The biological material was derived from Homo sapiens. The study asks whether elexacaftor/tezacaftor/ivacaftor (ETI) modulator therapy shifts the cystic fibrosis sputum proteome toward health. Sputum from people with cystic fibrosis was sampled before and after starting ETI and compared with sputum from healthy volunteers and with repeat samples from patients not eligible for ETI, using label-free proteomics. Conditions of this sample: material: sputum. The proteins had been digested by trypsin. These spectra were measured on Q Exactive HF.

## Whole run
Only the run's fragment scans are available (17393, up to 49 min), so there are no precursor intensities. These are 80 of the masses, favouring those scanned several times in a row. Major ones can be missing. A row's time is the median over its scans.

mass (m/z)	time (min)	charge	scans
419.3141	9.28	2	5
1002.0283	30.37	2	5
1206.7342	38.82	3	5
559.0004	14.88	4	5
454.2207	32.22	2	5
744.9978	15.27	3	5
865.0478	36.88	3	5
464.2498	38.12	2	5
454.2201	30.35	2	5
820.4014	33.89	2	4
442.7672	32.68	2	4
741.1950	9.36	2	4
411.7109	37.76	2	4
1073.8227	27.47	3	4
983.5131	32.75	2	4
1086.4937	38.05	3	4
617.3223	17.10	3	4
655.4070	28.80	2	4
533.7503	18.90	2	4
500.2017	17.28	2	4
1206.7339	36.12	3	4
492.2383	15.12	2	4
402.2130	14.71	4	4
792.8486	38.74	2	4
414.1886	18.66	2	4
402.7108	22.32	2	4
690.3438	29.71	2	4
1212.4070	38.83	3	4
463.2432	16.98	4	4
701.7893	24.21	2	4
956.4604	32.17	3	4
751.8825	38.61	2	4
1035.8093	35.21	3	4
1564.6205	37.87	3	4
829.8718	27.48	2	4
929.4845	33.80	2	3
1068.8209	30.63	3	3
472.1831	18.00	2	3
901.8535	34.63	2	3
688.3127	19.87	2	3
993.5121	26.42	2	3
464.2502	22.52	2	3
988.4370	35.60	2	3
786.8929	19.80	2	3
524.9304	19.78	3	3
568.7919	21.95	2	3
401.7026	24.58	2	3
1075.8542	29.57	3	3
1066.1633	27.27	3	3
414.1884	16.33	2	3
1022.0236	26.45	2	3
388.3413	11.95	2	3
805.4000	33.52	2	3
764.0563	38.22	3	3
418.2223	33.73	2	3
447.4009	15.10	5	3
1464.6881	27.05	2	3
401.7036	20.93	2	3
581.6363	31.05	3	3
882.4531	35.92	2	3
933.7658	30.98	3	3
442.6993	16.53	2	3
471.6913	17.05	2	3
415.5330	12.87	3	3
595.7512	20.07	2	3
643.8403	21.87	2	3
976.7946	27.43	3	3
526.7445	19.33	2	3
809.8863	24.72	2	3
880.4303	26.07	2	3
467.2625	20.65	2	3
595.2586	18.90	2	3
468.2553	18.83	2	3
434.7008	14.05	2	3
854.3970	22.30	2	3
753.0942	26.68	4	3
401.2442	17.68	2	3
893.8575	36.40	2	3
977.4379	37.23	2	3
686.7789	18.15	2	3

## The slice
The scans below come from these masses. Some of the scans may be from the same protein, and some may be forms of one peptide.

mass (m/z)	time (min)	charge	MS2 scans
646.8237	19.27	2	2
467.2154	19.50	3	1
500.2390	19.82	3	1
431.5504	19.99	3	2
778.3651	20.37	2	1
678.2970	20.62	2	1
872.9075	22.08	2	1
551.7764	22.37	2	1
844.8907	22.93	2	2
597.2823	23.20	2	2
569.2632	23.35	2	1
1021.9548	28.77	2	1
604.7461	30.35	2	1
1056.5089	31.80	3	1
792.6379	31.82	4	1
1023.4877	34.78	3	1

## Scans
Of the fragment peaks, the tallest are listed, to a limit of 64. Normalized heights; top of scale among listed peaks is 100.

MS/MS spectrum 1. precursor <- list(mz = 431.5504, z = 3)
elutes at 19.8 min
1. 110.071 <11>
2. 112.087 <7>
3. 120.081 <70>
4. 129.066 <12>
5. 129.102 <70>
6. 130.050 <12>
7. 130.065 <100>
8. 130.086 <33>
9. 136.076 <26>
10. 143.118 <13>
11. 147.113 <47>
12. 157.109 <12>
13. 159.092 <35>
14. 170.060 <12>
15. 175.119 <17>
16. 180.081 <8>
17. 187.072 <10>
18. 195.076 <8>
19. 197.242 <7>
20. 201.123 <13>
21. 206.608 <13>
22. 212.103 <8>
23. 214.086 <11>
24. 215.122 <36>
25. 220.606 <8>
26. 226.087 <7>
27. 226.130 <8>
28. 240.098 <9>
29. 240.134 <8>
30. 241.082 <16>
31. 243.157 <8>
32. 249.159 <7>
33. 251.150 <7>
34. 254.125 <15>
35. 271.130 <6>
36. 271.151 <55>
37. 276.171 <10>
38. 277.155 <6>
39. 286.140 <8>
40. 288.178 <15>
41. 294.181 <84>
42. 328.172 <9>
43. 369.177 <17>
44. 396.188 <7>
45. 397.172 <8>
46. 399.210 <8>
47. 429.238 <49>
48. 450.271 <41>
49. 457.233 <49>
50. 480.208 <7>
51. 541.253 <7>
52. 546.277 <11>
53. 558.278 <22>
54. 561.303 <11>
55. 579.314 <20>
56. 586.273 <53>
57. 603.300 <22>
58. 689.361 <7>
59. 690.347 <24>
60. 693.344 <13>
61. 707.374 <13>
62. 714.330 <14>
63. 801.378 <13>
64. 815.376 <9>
Best match: RNWEQEGVFK
Confidence in the match: very strong
Could also be: n/a
Source protein: Mucin-5B (MUC5B, Q9HC84)
Fragment matches: y1 147.113, y2 294.181, y4 450.271, y5 579.314, y6 707.374, b2 271.151, b3 457.233, b4 586.273, b5 714.330, y1-H2O 129.102, y1-NH3 130.086, y2-H2O 276.171, y2-NH3 277.155, y5-H2O 561.303, y6-H2O 689.361, y6-NH3 690.347, b2-NH3 254.125, b3-NH3²⁺ 220.606, a2 243.157, a3 429.238, a4 558.278, int. EG 187.072, int. EGV 286.140, Imm-R-NH3 112.087, Imm-F 120.081, Imm-W 159.092

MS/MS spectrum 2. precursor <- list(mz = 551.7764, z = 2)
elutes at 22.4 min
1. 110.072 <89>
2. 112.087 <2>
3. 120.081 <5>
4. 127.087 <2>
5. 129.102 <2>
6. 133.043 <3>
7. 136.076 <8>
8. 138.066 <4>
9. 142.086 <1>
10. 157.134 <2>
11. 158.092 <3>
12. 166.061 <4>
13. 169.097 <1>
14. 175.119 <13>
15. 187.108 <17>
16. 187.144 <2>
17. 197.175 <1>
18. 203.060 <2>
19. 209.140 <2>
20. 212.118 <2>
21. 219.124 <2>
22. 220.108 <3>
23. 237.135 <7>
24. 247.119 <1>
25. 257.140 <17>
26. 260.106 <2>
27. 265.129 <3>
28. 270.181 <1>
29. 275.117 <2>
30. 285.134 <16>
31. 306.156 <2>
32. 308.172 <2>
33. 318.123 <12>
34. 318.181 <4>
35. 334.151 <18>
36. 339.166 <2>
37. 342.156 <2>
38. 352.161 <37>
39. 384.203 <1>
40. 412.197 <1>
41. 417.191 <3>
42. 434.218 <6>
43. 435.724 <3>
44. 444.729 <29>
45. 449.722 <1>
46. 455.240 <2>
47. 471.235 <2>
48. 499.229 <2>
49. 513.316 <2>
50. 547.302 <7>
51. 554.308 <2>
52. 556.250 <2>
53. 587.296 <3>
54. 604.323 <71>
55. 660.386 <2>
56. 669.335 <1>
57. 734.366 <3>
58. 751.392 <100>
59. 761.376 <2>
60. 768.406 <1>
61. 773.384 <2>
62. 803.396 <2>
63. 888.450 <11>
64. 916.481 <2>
Best match: DVHFGLVC(+57.02)R
Confidence in the match: very strong
Could also be: n/a
Source protein: Mucin-5B (MUC5B, Q9HC84)
Fragment matches: y1 175.119, y3 434.218, y4 547.302, y5 604.323, y6 751.392, y7 888.450, y7²⁺ 444.729, b3 352.161, b4 499.229, b5 556.250, b6 669.335, b7 768.406, y1-NH3 158.092, y2-NH3 318.123, y3-NH3 417.191, y5-NH3 587.296, y6-NH3 734.366, b3-H2O 334.151, a2 187.108, a4 471.235, int. VH-CO 209.140, int. VH 237.135, int. HF-CO 257.140, int. VC(+57.02) 260.106, int. GLV 270.181, int. HF 285.134, int. FGL 318.181, int. HFG 342.156, int. VHF 384.203, int. HFGL 455.240, Imm-H 110.072, Imm-R-NH3 112.087, Imm-F 120.081, Imm-C(cam) 133.043

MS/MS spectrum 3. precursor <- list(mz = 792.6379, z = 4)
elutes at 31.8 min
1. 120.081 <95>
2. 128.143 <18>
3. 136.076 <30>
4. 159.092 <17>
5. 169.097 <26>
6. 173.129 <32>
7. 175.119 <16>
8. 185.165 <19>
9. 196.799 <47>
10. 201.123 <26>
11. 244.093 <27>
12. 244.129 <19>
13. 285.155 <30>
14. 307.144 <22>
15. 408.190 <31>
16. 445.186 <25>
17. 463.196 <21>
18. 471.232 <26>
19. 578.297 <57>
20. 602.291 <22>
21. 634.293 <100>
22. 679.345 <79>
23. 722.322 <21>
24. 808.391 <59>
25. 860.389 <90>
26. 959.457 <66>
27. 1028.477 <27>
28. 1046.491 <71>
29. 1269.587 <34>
Best match: RAENYPEVSIDQVGQVLTC(+57.02)SLETGLTC(+57.02)K
Confidence in the match: strong
Could also be: n/a
Source protein: Mucin-5B (MUC5B, Q9HC84)
Fragment matches: y2 307.144, y3 408.190, y5 578.297, y6 679.345, y7 808.391, y11 1269.587, b4 471.232, b5 634.293, b7 860.389, b8 959.457, b9 1046.491, b9-H2O 1028.477, int. SI-CO 173.129, int. SI 201.123, int. EN 244.093, int. QVG 285.155, Imm-Y 136.076

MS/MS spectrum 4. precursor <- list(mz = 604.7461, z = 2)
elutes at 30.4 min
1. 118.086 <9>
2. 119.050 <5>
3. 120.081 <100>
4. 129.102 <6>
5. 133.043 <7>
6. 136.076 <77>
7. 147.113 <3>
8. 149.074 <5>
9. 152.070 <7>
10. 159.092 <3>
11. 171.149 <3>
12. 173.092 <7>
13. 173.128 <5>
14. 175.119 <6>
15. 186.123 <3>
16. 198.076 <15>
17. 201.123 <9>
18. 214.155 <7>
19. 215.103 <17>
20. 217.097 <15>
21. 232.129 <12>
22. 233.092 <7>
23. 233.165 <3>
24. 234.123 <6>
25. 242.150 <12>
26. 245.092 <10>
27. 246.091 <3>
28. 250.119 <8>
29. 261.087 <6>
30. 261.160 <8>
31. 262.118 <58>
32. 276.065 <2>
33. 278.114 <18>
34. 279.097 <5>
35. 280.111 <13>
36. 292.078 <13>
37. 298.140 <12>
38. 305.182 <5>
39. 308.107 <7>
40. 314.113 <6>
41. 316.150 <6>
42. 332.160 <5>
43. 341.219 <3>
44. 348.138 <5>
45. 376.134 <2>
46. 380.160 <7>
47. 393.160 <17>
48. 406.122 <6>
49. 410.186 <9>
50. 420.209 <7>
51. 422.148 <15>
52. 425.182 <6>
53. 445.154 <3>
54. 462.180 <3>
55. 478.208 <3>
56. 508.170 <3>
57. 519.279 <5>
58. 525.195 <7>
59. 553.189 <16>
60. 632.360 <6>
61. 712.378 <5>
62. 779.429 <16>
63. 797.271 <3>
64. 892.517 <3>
Best match: FNMC(+57.02)FNYNV
Confidence in the match: very strong
Could also be: n/a
Source protein: Mucin-5B (MUC5B, Q9HC84)
Fragment matches: y1 118.086, y2 232.129, b2 262.118, b3 393.160, b4 553.189, y2-NH3 215.103, b2-NH3 245.092, b3-NH3 376.134, b6-NH3 797.271, a2 234.123, a4 525.195, int. NM 246.091, int. NY-CO 250.119, int. NY 278.114, int. C(+57.02)F-CO 280.111, int. MC(+57.02) 292.078, int. C(+57.02)F 308.107, int. NMC(+57.02) 406.122, int. C(+57.02)FN 422.148, int. FNY 425.182, Imm-F 120.081, Imm-C(cam) 133.043, Imm-Y 136.076

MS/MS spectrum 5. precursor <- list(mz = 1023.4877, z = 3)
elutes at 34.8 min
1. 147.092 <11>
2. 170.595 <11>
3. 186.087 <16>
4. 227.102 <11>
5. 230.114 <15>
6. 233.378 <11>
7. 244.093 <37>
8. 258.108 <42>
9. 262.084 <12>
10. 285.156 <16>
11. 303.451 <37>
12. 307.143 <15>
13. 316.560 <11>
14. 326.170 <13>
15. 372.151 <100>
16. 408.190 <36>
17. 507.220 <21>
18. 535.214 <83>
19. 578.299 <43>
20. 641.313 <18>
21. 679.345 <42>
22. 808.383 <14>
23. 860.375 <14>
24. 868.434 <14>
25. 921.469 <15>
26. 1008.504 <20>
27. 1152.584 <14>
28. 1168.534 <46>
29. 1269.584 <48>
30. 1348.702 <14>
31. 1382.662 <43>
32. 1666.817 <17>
Against scan 3, this peptide measures about 99.08 Da lighter. Shared peaks include scan 3's y2, y3, y5, y6, y7 and y11. Shifted by that mass: scan 3's b4 to 372.151 (b3 here), b5 to 535.214 (b4 here), b8 to 860.375 (b7 here).
Best match: (+57.02)-AENYPEVSIDQVGQVLTC(+57.02)SLETGLTC(+57.02)K
Confidence in the match: moderate
Could also be: AE(+57.02)NYPEVSIDQVGQVLTC(+57.02)SLETGLTC(+57.02)K (very weak)
Too few site-determining ions to place the modification firmly.
Source protein: Mucin-5B (MUC5B, Q9HC84), if the peptide is right
Fragment matches for the first candidate: y2 307.143, y3 408.190, y5 578.299, y6 679.345, y7 808.383, y8 921.469, y9 1008.504, y10 1168.534, y11 1269.584, y12 1382.662, y15 1666.817, b2 258.108, b3 372.151, b4 535.214, b7 860.375, a2 230.114, a4 507.220, int. GQ 186.087, int. PE 227.102, int. EN 244.093, int. TC(+57.02) 262.084, int. QVG 285.156, int. PEV 326.170, int. PEVSID 641.313

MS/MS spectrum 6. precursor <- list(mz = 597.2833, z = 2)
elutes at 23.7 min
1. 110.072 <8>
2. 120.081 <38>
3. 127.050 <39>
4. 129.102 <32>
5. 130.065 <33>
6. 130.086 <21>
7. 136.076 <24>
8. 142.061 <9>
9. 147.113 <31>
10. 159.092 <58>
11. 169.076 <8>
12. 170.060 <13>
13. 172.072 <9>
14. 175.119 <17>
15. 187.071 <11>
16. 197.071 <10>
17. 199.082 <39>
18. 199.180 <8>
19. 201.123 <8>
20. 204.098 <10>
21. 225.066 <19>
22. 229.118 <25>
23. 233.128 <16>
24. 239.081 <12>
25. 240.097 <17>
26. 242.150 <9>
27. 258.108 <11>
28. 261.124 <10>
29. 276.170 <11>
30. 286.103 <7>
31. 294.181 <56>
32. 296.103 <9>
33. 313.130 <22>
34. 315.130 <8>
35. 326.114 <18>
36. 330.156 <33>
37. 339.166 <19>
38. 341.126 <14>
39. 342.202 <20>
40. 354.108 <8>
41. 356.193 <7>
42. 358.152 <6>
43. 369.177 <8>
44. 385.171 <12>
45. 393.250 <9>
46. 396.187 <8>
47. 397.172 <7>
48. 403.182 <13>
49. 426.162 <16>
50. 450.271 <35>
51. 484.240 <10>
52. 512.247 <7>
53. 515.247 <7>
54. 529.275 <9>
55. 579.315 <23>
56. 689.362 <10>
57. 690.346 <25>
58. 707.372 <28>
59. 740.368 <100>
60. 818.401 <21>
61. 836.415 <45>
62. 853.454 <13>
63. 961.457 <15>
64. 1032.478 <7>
Against scan 1, this peptide measures about 99.08 Da lighter. Shared peaks include that scan's y1, y2, y4, y5 and y6. Shifted by that mass: that scan's b2 to 172.072 (b1 here), b3 to 358.152 (b2 here).
Best match: (+57.02)-NWEQEGVFK
Confidence in the match: strong
Could also be: n/a
Source protein: Mucin-5B (MUC5B, Q9HC84)
Fragment matches: y1 147.113, y2 294.181, y3 393.250, y4 450.271, y5 579.315, y6 707.372, y7 836.415, b1 172.072, b2 358.152, y1-H2O 129.102, y1-NH3 130.086, y2-H2O 276.170, y6-H2O 689.362, y6-NH3 690.346, y7-H2O 818.401, b2-NH3 341.126, a2 330.156, int. QEG 315.130, Imm-F 120.081, Imm-W 159.092

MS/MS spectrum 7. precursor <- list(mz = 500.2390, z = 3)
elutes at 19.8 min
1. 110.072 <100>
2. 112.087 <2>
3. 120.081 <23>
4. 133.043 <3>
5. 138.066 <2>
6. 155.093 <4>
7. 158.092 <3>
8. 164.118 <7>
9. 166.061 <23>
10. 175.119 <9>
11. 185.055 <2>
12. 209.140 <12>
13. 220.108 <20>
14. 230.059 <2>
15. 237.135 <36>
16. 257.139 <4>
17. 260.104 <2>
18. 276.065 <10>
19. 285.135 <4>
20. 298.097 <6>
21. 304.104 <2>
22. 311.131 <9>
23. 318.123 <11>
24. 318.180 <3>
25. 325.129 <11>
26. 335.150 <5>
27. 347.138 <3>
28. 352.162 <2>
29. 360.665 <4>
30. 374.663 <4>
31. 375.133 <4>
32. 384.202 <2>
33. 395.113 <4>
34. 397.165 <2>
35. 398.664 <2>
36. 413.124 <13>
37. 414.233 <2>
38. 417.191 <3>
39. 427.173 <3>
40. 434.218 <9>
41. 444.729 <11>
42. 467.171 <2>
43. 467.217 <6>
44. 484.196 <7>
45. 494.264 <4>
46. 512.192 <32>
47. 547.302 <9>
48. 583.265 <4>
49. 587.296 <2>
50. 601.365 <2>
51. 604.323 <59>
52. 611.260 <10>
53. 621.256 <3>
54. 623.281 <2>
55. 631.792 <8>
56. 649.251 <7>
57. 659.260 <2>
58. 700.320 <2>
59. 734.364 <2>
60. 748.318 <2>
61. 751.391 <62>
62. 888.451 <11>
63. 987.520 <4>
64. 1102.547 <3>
Against scan 2, the neutral mass is about 396.16 Da heavier. Recurring here: that scan's y1, y3, y4, y5, y6, y7 and y7²⁺. Moved by the same mass: that scan's b3 to 748.318 (b6 here).
Best match: VHC(+57.02)DVHFGLVC(+57.02)R
Confidence in the match: very strong
Could also be: n/a
Source protein: Mucin-5B (MUC5B, Q9HC84)
Fragment matches: y1 175.119, y2 335.150, y3 434.218, y4 547.302, y5 604.323, y6 751.391, y7 888.451, y7²⁺ 444.729, y8 987.520, y8²⁺ 494.264, y9 1102.547, y10²⁺ 631.792, y11²⁺ 700.320, y11³⁺ 467.217, b2 237.135, b3 397.165, b4 512.192, b5 611.260, b6 748.318, b6²⁺ 374.663, y1-NH3 158.092, y2-NH3 318.123, y3-NH3 417.191, y5-NH3 587.296, y6-NH3 734.364, y10-NH3²⁺ 623.281, a2 209.140, a4 484.196, a5 583.265, int. HF-CO 257.139, int. VC(+57.02) 260.104, int. C(+57.02)D 276.065, int. HF 285.135, int. HC(+57.02) 298.097, int. FGL 318.180, int. DVH 352.162, int. C(+57.02)DV 375.133, int. VHF 384.202, int. HC(+57.02)D 413.124, Imm-H 110.072, Imm-R-NH3 112.087, Imm-F 120.081, Imm-C(cam) 133.043

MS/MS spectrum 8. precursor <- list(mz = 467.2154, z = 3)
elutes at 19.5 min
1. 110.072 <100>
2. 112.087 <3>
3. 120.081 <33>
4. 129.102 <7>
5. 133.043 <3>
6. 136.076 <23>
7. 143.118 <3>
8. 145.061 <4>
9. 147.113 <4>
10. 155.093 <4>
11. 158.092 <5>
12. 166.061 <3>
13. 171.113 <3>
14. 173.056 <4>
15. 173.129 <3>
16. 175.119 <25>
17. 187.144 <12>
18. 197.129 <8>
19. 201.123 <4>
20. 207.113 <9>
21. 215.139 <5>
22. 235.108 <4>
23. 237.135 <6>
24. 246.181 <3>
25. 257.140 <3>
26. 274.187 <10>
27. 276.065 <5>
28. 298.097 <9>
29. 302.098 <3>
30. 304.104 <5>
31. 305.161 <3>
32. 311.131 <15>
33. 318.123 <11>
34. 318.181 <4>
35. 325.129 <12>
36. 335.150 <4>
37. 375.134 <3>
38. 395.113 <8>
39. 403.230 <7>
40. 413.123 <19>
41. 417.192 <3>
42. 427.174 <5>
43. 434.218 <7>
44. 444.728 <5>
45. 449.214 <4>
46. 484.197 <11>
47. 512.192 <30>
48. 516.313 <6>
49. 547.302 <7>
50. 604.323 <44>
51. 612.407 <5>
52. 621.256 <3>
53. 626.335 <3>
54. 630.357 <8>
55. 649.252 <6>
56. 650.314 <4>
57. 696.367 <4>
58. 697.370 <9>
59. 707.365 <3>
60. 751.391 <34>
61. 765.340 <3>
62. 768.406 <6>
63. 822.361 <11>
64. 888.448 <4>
Relative to scan 7, the neutral mass is about 99.07 Da lighter. Shared peaks include that scan's y1, y2, y3, y4, y5, y6, y7 and y7²⁺. Moved by the same mass, divided by the ion's charge: that scan's b3 to 298.097 (b2 here), b4 to 413.123 (b3 here), b5 to 512.192 (b4 here), b6 to 649.252 (b5 here), b6²⁺ to 325.129 (b5²⁺ here).
Best match: HC(+57.02)DVHFGLVC(+57.02)R
Confidence in the match: very strong
Could also be: n/a
Source protein: Mucin-5B (MUC5B, Q9HC84)
Fragment matches: y1 175.119, y2 335.150, y3 434.218, y4 547.302, y5 604.323, y6 751.391, y7 888.448, y7²⁺ 444.728, b2 298.097, b3 413.123, b4 512.192, b5 649.252, b5²⁺ 325.129, b7²⁺ 427.174, y1-NH3 158.092, y2-NH3 318.123, y3-NH3 417.192, b3-H2O 395.113, a4 484.197, a5 621.256, int. GL-CO 143.118, int. GL 171.113, int. VH 237.135, int. C(+57.02)D 276.065, int. FGL 318.181, int. C(+57.02)DV 375.134, Imm-H 110.072, Imm-R-NH3 112.087, Imm-F 120.081, Imm-C(cam) 133.043

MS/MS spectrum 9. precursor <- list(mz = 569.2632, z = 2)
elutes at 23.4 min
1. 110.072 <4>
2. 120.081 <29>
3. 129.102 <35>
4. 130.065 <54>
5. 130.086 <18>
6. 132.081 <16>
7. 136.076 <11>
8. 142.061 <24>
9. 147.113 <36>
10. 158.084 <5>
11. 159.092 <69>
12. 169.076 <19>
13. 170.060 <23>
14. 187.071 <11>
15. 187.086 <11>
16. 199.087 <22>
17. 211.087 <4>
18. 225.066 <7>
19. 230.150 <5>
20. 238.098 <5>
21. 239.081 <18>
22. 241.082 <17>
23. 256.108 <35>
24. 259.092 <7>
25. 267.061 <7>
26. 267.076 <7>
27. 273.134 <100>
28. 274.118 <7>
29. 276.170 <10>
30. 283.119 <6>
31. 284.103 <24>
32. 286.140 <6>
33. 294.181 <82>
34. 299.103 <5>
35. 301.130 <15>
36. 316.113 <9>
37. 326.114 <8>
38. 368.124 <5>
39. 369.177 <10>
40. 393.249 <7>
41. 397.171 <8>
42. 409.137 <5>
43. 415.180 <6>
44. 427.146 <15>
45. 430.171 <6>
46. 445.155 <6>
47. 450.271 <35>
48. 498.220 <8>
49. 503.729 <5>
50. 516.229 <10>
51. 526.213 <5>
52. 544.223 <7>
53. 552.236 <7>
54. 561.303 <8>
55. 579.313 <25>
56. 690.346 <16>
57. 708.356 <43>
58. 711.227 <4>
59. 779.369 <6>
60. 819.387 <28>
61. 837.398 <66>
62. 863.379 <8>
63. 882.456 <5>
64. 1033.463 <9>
Relative to scan 6, this peptide measures about 56.04 Da lighter. The peaks in common include that scan's y1, y2, y3, y4 and y5.
Best match: NWEQ(+0.98)EGVFK
Confidence in the match: very strong
Could also be: n/a
Source protein: Mucin-5B (MUC5B, Q9HC84)
Fragment matches: y1 147.113, y2 294.181, y3 393.249, y4 450.271, y5 579.313, y6 708.356, y7 837.398, b2 301.130, b3 430.171, y1-H2O 129.102, y1-NH3 130.086, y2-H2O 276.170, y5-H2O 561.303, y6-H2O 690.346, y7-H2O 819.387, y8-NH3²⁺ 503.729, b2-H2O 283.119, b2-NH3 284.103, a2 273.134, int. EG 187.071, int. EQ(+0.98)-H2O 241.082, int. EQ(+0.98) 259.092, int. EGV 286.140, int. Q(+0.98)EG 316.113, int. Q(+0.98)EGV 415.180, int. EQ(+0.98)EG 445.155, Imm-F 120.081, Imm-W 159.092

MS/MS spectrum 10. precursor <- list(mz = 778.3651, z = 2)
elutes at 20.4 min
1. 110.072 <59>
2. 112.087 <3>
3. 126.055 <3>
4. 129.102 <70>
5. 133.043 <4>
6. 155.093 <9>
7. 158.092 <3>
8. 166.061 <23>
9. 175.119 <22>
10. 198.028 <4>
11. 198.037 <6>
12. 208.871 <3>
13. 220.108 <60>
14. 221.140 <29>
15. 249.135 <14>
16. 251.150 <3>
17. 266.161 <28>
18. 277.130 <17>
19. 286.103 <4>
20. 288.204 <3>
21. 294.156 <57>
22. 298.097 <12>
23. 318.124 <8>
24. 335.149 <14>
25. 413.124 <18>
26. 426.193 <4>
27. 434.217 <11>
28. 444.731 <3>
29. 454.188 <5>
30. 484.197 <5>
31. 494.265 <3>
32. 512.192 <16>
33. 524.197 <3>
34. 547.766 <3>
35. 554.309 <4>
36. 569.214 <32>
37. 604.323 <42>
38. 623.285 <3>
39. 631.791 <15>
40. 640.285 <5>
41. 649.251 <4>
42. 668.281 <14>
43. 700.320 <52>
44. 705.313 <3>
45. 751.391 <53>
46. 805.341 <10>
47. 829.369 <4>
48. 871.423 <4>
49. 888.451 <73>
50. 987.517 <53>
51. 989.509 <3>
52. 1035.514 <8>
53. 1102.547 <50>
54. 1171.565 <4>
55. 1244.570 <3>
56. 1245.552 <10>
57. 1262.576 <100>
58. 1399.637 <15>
Against scan 7, this peptide measures about 57.02 Da heavier. The peaks in common include scan 7's y6, y7, y7²⁺, y8, y8²⁺, y9, y10²⁺ and y11²⁺. Shifted by that mass: scan 7's b2 to 294.156, b3 to 454.188, b4 to 569.214, b5 to 668.281, b6 to 805.341.
Best match: (+57.02)-VHC(+57.02)DVHFGLVC(+57.02)R
Confidence in the match: moderate
Could also be: n/a
Source protein: Mucin-5B (MUC5B, Q9HC84), if the peptide is right
Fragment matches: y1 175.119, y2 335.149, y3 434.217, y5 604.323, y6 751.391, y7 888.451, y7²⁺ 444.731, y8 987.517, y8²⁺ 494.265, y9 1102.547, y10 1262.576, y10²⁺ 631.791, y11 1399.637, y11²⁺ 700.320, b2 294.156, b3 454.188, b4 569.214, b5 668.281, b6 805.341, y1-NH3 158.092, y2-NH3 318.124, y7-NH3 871.423, y10-H2O 1244.570, y10-NH3 1245.552, a1 129.102, a2 266.161, a3 426.193, a5 640.285, int. HC(+57.02) 298.097, int. HC(+57.02)D 413.124, int. HC(+57.02)DV 512.192, Imm-H 110.072, Imm-R-NH3 112.087, Imm-C(cam) 133.043

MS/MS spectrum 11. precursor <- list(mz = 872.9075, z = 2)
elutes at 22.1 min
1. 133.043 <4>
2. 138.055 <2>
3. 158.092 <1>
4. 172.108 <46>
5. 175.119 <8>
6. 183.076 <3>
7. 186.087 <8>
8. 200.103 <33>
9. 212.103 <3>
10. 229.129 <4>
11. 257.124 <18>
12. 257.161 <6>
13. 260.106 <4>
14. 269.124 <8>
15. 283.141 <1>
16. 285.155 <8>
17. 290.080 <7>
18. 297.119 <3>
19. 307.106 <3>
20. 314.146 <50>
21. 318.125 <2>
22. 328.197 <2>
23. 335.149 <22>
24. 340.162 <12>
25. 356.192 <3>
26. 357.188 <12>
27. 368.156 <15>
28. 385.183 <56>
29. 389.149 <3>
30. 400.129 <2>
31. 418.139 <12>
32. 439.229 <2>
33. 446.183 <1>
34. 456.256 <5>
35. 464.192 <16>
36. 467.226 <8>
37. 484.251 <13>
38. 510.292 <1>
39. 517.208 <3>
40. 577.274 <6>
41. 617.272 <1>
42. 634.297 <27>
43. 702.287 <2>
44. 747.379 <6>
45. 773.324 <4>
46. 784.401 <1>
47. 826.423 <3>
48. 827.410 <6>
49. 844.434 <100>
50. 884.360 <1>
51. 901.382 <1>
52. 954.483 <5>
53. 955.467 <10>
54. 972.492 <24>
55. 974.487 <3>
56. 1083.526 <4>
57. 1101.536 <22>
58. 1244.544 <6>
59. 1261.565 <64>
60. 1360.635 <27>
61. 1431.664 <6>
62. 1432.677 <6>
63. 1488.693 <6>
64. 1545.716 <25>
Best match: (+57.02)-AAGGAVC(+57.02)EQPLGLEC(+57.02)R
Confidence in the match: moderate
Could also be: n/a
Source protein: Mucin-5B (MUC5B, Q9HC84), if the peptide is right
Fragment matches: y1 175.119, y2 335.149, y3 464.192, y4 577.274, y5 634.297, y6 747.379, y7 844.434, y8 972.492, y9 1101.536, y10 1261.565, y11 1360.635, y12 1431.664, y13 1488.693, y14 1545.716, b2 200.103, b3 257.124, b4 314.146, b5 385.183, b6 484.251, b8 773.324, b9 901.382, y1-NH3 158.092, y2-NH3 318.125, y3-H2O 446.183, y5-NH3 617.272, y7-H2O 826.423, y7-NH3 827.410, y8-H2O 954.483, y8-NH3 955.467, y9-H2O 1083.526, y10-NH3 1244.544, b9-NH3 884.360, a2 172.108, a3 229.129, a5 357.188, a6 456.256, int. AGG 186.087, int. VC(+57.02) 260.106, int. GGAV 285.155, int. C(+57.02)E 290.080, int. VC(+57.02)E 389.149, int. C(+57.02)EQ-H2O 400.129, int. C(+57.02)EQ 418.139, int. PLGLE 510.292, int. VC(+57.02)EQ 517.208, Imm-C(cam) 133.043, y12 isotope 1432.677

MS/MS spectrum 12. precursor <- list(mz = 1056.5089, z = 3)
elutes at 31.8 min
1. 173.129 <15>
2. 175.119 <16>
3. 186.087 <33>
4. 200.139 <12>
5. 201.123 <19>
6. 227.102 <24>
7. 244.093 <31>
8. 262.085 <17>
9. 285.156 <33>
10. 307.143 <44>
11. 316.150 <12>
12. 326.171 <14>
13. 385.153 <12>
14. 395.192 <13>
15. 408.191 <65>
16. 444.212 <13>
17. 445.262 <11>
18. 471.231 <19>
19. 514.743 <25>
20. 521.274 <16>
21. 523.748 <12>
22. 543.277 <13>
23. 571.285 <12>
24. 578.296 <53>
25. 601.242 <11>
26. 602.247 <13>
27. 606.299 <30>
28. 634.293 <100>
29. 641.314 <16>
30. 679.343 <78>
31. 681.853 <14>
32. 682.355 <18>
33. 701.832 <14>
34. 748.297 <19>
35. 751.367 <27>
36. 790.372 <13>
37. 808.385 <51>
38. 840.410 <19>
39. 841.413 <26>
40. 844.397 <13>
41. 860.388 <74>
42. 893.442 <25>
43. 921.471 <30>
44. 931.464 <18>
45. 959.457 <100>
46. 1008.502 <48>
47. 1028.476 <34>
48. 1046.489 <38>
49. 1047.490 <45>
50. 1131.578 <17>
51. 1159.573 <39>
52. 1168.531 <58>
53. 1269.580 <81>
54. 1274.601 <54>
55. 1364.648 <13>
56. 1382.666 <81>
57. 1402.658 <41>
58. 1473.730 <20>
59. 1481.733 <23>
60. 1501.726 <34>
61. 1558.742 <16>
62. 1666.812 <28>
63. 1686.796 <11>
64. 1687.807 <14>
Same neutral mass as scan 3, at another charge and at about the same time. The peaks in common include scan 3's b8, b9, y2, y3, y5, y6, y7 and y11.
Best match: RAENYPEVSIDQVGQVLTC(+57.02)SLETGLTC(+57.02)K
Confidence in the match: strong
Could also be: n/a
Source protein: Mucin-5B (MUC5B, Q9HC84)
Fragment matches: y2 307.143, y3 408.191, y4 521.274, y5 578.296, y6 679.343, y7 808.385, y8 921.471, y9 1008.502, y10 1168.531, y11 1269.580, y12 1382.666, y13 1481.733, y15 1666.812, b4 471.231, b5 634.293, b7 860.388, b8 959.457, b9 1046.489, b9²⁺ 523.748, b10 1159.573, b11 1274.601, b12 1402.658, b12²⁺ 701.832, b13 1501.726, b13²⁺ 751.367, b14 1558.742, b15 1686.796, b16²⁺ 893.442, y7-H2O 790.372, y12-H2O 1364.648, b9-H2O 1028.476, b9-H2O²⁺ 514.743, b10-H2O²⁺ 571.285, a5 606.299, a8 931.464, a10 1131.578, a13 1473.730, int. SI-CO 173.129, int. GQ 186.087, int. SI 201.123, int. PE 227.102, int. EN 244.093, int. TC(+57.02) 262.085, int. QVG 285.156, int. EVS 316.150, int. PEV 326.171, int. PEVSID 641.314, b9 isotope 1047.490, b15 isotope 1687.807

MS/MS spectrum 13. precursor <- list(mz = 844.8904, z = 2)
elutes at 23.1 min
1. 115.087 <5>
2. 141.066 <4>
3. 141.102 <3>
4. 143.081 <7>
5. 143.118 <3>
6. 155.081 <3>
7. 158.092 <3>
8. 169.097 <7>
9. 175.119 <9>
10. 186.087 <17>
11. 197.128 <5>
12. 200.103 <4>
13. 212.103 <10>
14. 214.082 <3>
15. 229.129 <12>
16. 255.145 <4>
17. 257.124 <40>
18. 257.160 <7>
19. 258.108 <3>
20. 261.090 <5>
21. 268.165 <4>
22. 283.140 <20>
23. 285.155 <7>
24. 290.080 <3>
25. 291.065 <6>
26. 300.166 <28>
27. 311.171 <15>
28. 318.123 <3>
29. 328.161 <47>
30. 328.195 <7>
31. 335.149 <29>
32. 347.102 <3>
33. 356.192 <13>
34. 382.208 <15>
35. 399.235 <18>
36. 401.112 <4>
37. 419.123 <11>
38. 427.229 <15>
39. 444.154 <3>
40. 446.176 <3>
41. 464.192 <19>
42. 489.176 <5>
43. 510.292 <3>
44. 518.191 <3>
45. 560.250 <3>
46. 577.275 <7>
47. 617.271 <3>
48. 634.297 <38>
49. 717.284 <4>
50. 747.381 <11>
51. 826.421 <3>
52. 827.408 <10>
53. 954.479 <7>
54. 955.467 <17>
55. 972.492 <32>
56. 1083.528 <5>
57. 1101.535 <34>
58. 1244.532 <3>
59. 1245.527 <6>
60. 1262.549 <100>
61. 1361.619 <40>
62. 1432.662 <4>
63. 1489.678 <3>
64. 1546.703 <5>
Best match: unknown

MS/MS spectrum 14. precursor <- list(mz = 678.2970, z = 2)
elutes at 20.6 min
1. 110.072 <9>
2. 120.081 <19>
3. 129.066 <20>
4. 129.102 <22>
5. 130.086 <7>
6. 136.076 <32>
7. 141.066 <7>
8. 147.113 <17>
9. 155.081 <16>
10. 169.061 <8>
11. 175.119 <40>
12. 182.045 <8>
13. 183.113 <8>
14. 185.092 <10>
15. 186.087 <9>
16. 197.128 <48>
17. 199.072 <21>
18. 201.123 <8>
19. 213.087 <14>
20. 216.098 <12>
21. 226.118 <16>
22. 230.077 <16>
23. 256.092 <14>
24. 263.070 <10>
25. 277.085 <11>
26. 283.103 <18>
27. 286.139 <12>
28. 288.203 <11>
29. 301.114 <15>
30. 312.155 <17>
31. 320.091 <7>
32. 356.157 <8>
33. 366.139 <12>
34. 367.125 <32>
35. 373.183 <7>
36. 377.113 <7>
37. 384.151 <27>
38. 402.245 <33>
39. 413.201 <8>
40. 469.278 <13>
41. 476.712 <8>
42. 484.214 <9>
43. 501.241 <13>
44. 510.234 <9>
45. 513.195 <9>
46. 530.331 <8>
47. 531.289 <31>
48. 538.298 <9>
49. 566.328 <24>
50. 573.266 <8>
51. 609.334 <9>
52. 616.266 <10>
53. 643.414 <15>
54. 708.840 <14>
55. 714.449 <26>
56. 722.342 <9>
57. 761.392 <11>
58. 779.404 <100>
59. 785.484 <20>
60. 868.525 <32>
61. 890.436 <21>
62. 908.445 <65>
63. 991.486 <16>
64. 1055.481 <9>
Best match: AGGDM(+15.99)ETFENIR
Confidence in the match: very strong
Could also be: n/a
Source protein: Mucin-5B (MUC5B, Q9HC84)
Fragment matches: y1 175.119, y2 288.203, y3 402.245, y4 531.289, y6 779.404, y7 908.445, y8 1055.481, b2 129.066, b3 186.087, b4 301.114, y6-H2O 761.392, y7-H2O 890.436, y8-CH4SO 991.486, b4-H2O 283.103, b5-CH4SO 384.151, b6-CH4SO 513.195, int. GGD 230.077, int. GDM(+15.99) 320.091, int. GGDM(+15.99) 377.113, Imm-F 120.081

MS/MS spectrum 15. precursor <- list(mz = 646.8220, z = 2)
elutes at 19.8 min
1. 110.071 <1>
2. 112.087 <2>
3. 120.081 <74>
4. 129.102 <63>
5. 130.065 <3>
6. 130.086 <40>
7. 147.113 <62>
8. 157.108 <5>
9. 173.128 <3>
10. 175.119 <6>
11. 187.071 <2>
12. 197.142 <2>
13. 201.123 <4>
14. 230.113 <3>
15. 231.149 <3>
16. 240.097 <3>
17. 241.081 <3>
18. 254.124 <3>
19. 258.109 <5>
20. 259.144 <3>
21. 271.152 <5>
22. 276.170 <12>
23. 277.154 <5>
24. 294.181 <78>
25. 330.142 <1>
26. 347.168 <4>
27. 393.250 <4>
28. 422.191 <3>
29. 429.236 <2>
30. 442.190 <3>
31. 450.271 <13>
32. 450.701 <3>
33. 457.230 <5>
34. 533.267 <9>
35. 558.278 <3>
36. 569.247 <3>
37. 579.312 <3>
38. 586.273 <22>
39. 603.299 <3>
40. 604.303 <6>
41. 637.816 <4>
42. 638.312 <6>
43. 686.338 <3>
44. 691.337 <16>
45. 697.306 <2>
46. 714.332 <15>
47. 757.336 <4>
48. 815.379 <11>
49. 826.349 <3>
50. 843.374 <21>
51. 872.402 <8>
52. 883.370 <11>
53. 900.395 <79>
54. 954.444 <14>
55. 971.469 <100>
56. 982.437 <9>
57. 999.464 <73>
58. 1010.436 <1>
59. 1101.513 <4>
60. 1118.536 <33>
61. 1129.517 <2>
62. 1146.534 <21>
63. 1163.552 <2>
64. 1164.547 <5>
Same neutral mass as scan 1, at another charge and at about the same time. Recurring here: scan 1's b2, b3, b4, b5, y1, y2, y4 and y5.
Best match: RNWEQEGVFK
Confidence in the match: very strong
Could also be: n/a
Source protein: Mucin-5B (MUC5B, Q9HC84)
Fragment matches: y1 147.113, y2 294.181, y3 393.250, y4 450.271, y5 579.312, b2 271.152, b3 457.230, b4 586.273, b5 714.332, b6 843.374, b6²⁺ 422.191, b7 900.395, b7²⁺ 450.701, b8 999.464, b9 1146.534, y1-H2O 129.102, y1-NH3 130.086, y2-H2O 276.170, y2-NH3 277.154, y9-H2O 1118.536, b2-NH3 254.124, b4-NH3 569.247, b5-NH3 697.306, b6-NH3 826.349, b7-NH3 883.370, b7-NH3²⁺ 442.190, b8-NH3 982.437, a3 429.236, a4 558.278, a5 686.338, a6 815.379, a7 872.402, a8 971.469, precursor-H2O²⁺ 637.816, precursor-NH3²⁺ 638.312, int. EG 187.071, int. EQ-CO 230.113, int. EQ-H2O 240.097, int. EQ 258.109, Imm-R-NH3 112.087, Imm-F 120.081

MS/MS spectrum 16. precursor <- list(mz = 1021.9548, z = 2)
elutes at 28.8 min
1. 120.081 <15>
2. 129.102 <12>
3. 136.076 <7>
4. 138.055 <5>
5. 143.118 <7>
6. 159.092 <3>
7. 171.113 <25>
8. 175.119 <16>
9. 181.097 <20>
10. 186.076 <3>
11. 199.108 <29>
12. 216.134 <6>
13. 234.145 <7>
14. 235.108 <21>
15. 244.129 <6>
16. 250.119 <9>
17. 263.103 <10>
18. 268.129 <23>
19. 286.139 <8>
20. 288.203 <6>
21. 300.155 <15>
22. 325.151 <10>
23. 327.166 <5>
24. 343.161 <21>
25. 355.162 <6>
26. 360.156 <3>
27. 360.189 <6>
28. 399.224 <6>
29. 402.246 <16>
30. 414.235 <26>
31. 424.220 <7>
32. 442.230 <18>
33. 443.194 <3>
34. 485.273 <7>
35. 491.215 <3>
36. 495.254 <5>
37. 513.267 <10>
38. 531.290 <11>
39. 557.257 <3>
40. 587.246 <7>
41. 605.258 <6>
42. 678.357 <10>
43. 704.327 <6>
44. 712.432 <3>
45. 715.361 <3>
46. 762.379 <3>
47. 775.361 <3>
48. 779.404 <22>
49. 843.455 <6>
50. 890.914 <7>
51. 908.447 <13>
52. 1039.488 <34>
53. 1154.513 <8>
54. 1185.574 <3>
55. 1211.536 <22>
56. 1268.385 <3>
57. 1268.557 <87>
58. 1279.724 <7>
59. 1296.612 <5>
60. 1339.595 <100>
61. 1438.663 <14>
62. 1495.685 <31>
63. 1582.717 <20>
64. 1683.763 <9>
Relative to scan 14, this peptide measures about 687.32 Da heavier. Shared peaks include scan 14's y1, y2, y3, y4, y6 and y7.
Best match: DFPTSGVAGGDMETFENIR
Confidence in the match: very strong
Could also be: n/a
Source protein: Mucin-5B (MUC5B, Q9HC84)
Fragment matches: y1 175.119, y2 288.203, y3 402.246, y4 531.290, y5 678.357, y6 779.404, y7 908.447, y8 1039.488, y9 1154.513, y10 1211.536, y11 1268.557, y12 1339.595, y13 1438.663, y14 1495.685, y15 1582.717, y16 1683.763, y17²⁺ 890.914, b2 263.103, b3 360.156, b6 605.258, b7 704.327, b8 775.361, y6-NH3 762.379, b4-H2O 443.194, b6-H2O 587.246, a2 235.108, int. VA-CO 143.118, int. VA 171.113, int. PT-H2O 181.097, int. PT 199.108, int. SGV 244.129, int. PTS-H2O 268.129, int. PTS 286.139, int. PTSG 343.161, int. PTSGV 442.230, int. PTSGVA 513.267, Imm-F 120.081

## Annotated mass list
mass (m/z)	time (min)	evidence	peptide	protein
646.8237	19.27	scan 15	RNWEQEGVFK	MUC5B
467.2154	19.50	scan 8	HC(+57.02)DVHFGLVC(+57.02)R	MUC5B
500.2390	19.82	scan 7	VHC(+57.02)DVHFGLVC(+57.02)R	MUC5B
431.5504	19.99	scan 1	RNWEQEGVFK	MUC5B
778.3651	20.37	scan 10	(+57.02)-VHC(+57.02)DVHFGLVC(+57.02)R (uncertain)	MUC5B, if the peptide is right
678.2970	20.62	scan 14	AGGDM(+15.99)ETFENIR	MUC5B
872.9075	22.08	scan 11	(+57.02)-AAGGAVC(+57.02)EQPLGLEC(+57.02)R (uncertain)	MUC5B, if the peptide is right
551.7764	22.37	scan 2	DVHFGLVC(+57.02)R	MUC5B
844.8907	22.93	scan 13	not assigned	-
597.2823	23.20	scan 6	(+57.02)-NWEQEGVFK	MUC5B
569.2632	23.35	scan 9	NWEQ(+0.98)EGVFK	MUC5B
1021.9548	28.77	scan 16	DFPTSGVAGGDMETFENIR	MUC5B
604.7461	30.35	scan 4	FNMC(+57.02)FNYNV	MUC5B
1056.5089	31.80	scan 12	RAENYPEVSIDQVGQVLTC(+57.02)SLETGLTC(+57.02)K	MUC5B
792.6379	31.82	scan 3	RAENYPEVSIDQVGQVLTC(+57.02)SLETGLTC(+57.02)K	MUC5B
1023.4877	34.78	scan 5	(+57.02)-AENYPEVSIDQVGQVLTC(+57.02)SLETGLTC(+57.02)K (uncertain)	MUC5B, if the peptide is right

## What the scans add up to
- Scans 1, 2, 3, 4, 6, 7, 8, 9, 12, 14, 15 and 16: 9 peptides of Mucin-5B (MUC5B, Q9HC84). These scans cover residues 1566-1586, 1797-1815, 1831-1858 and 1866-1874 of its 5762 residues. Scans 5, 10 and 11 may belong here too.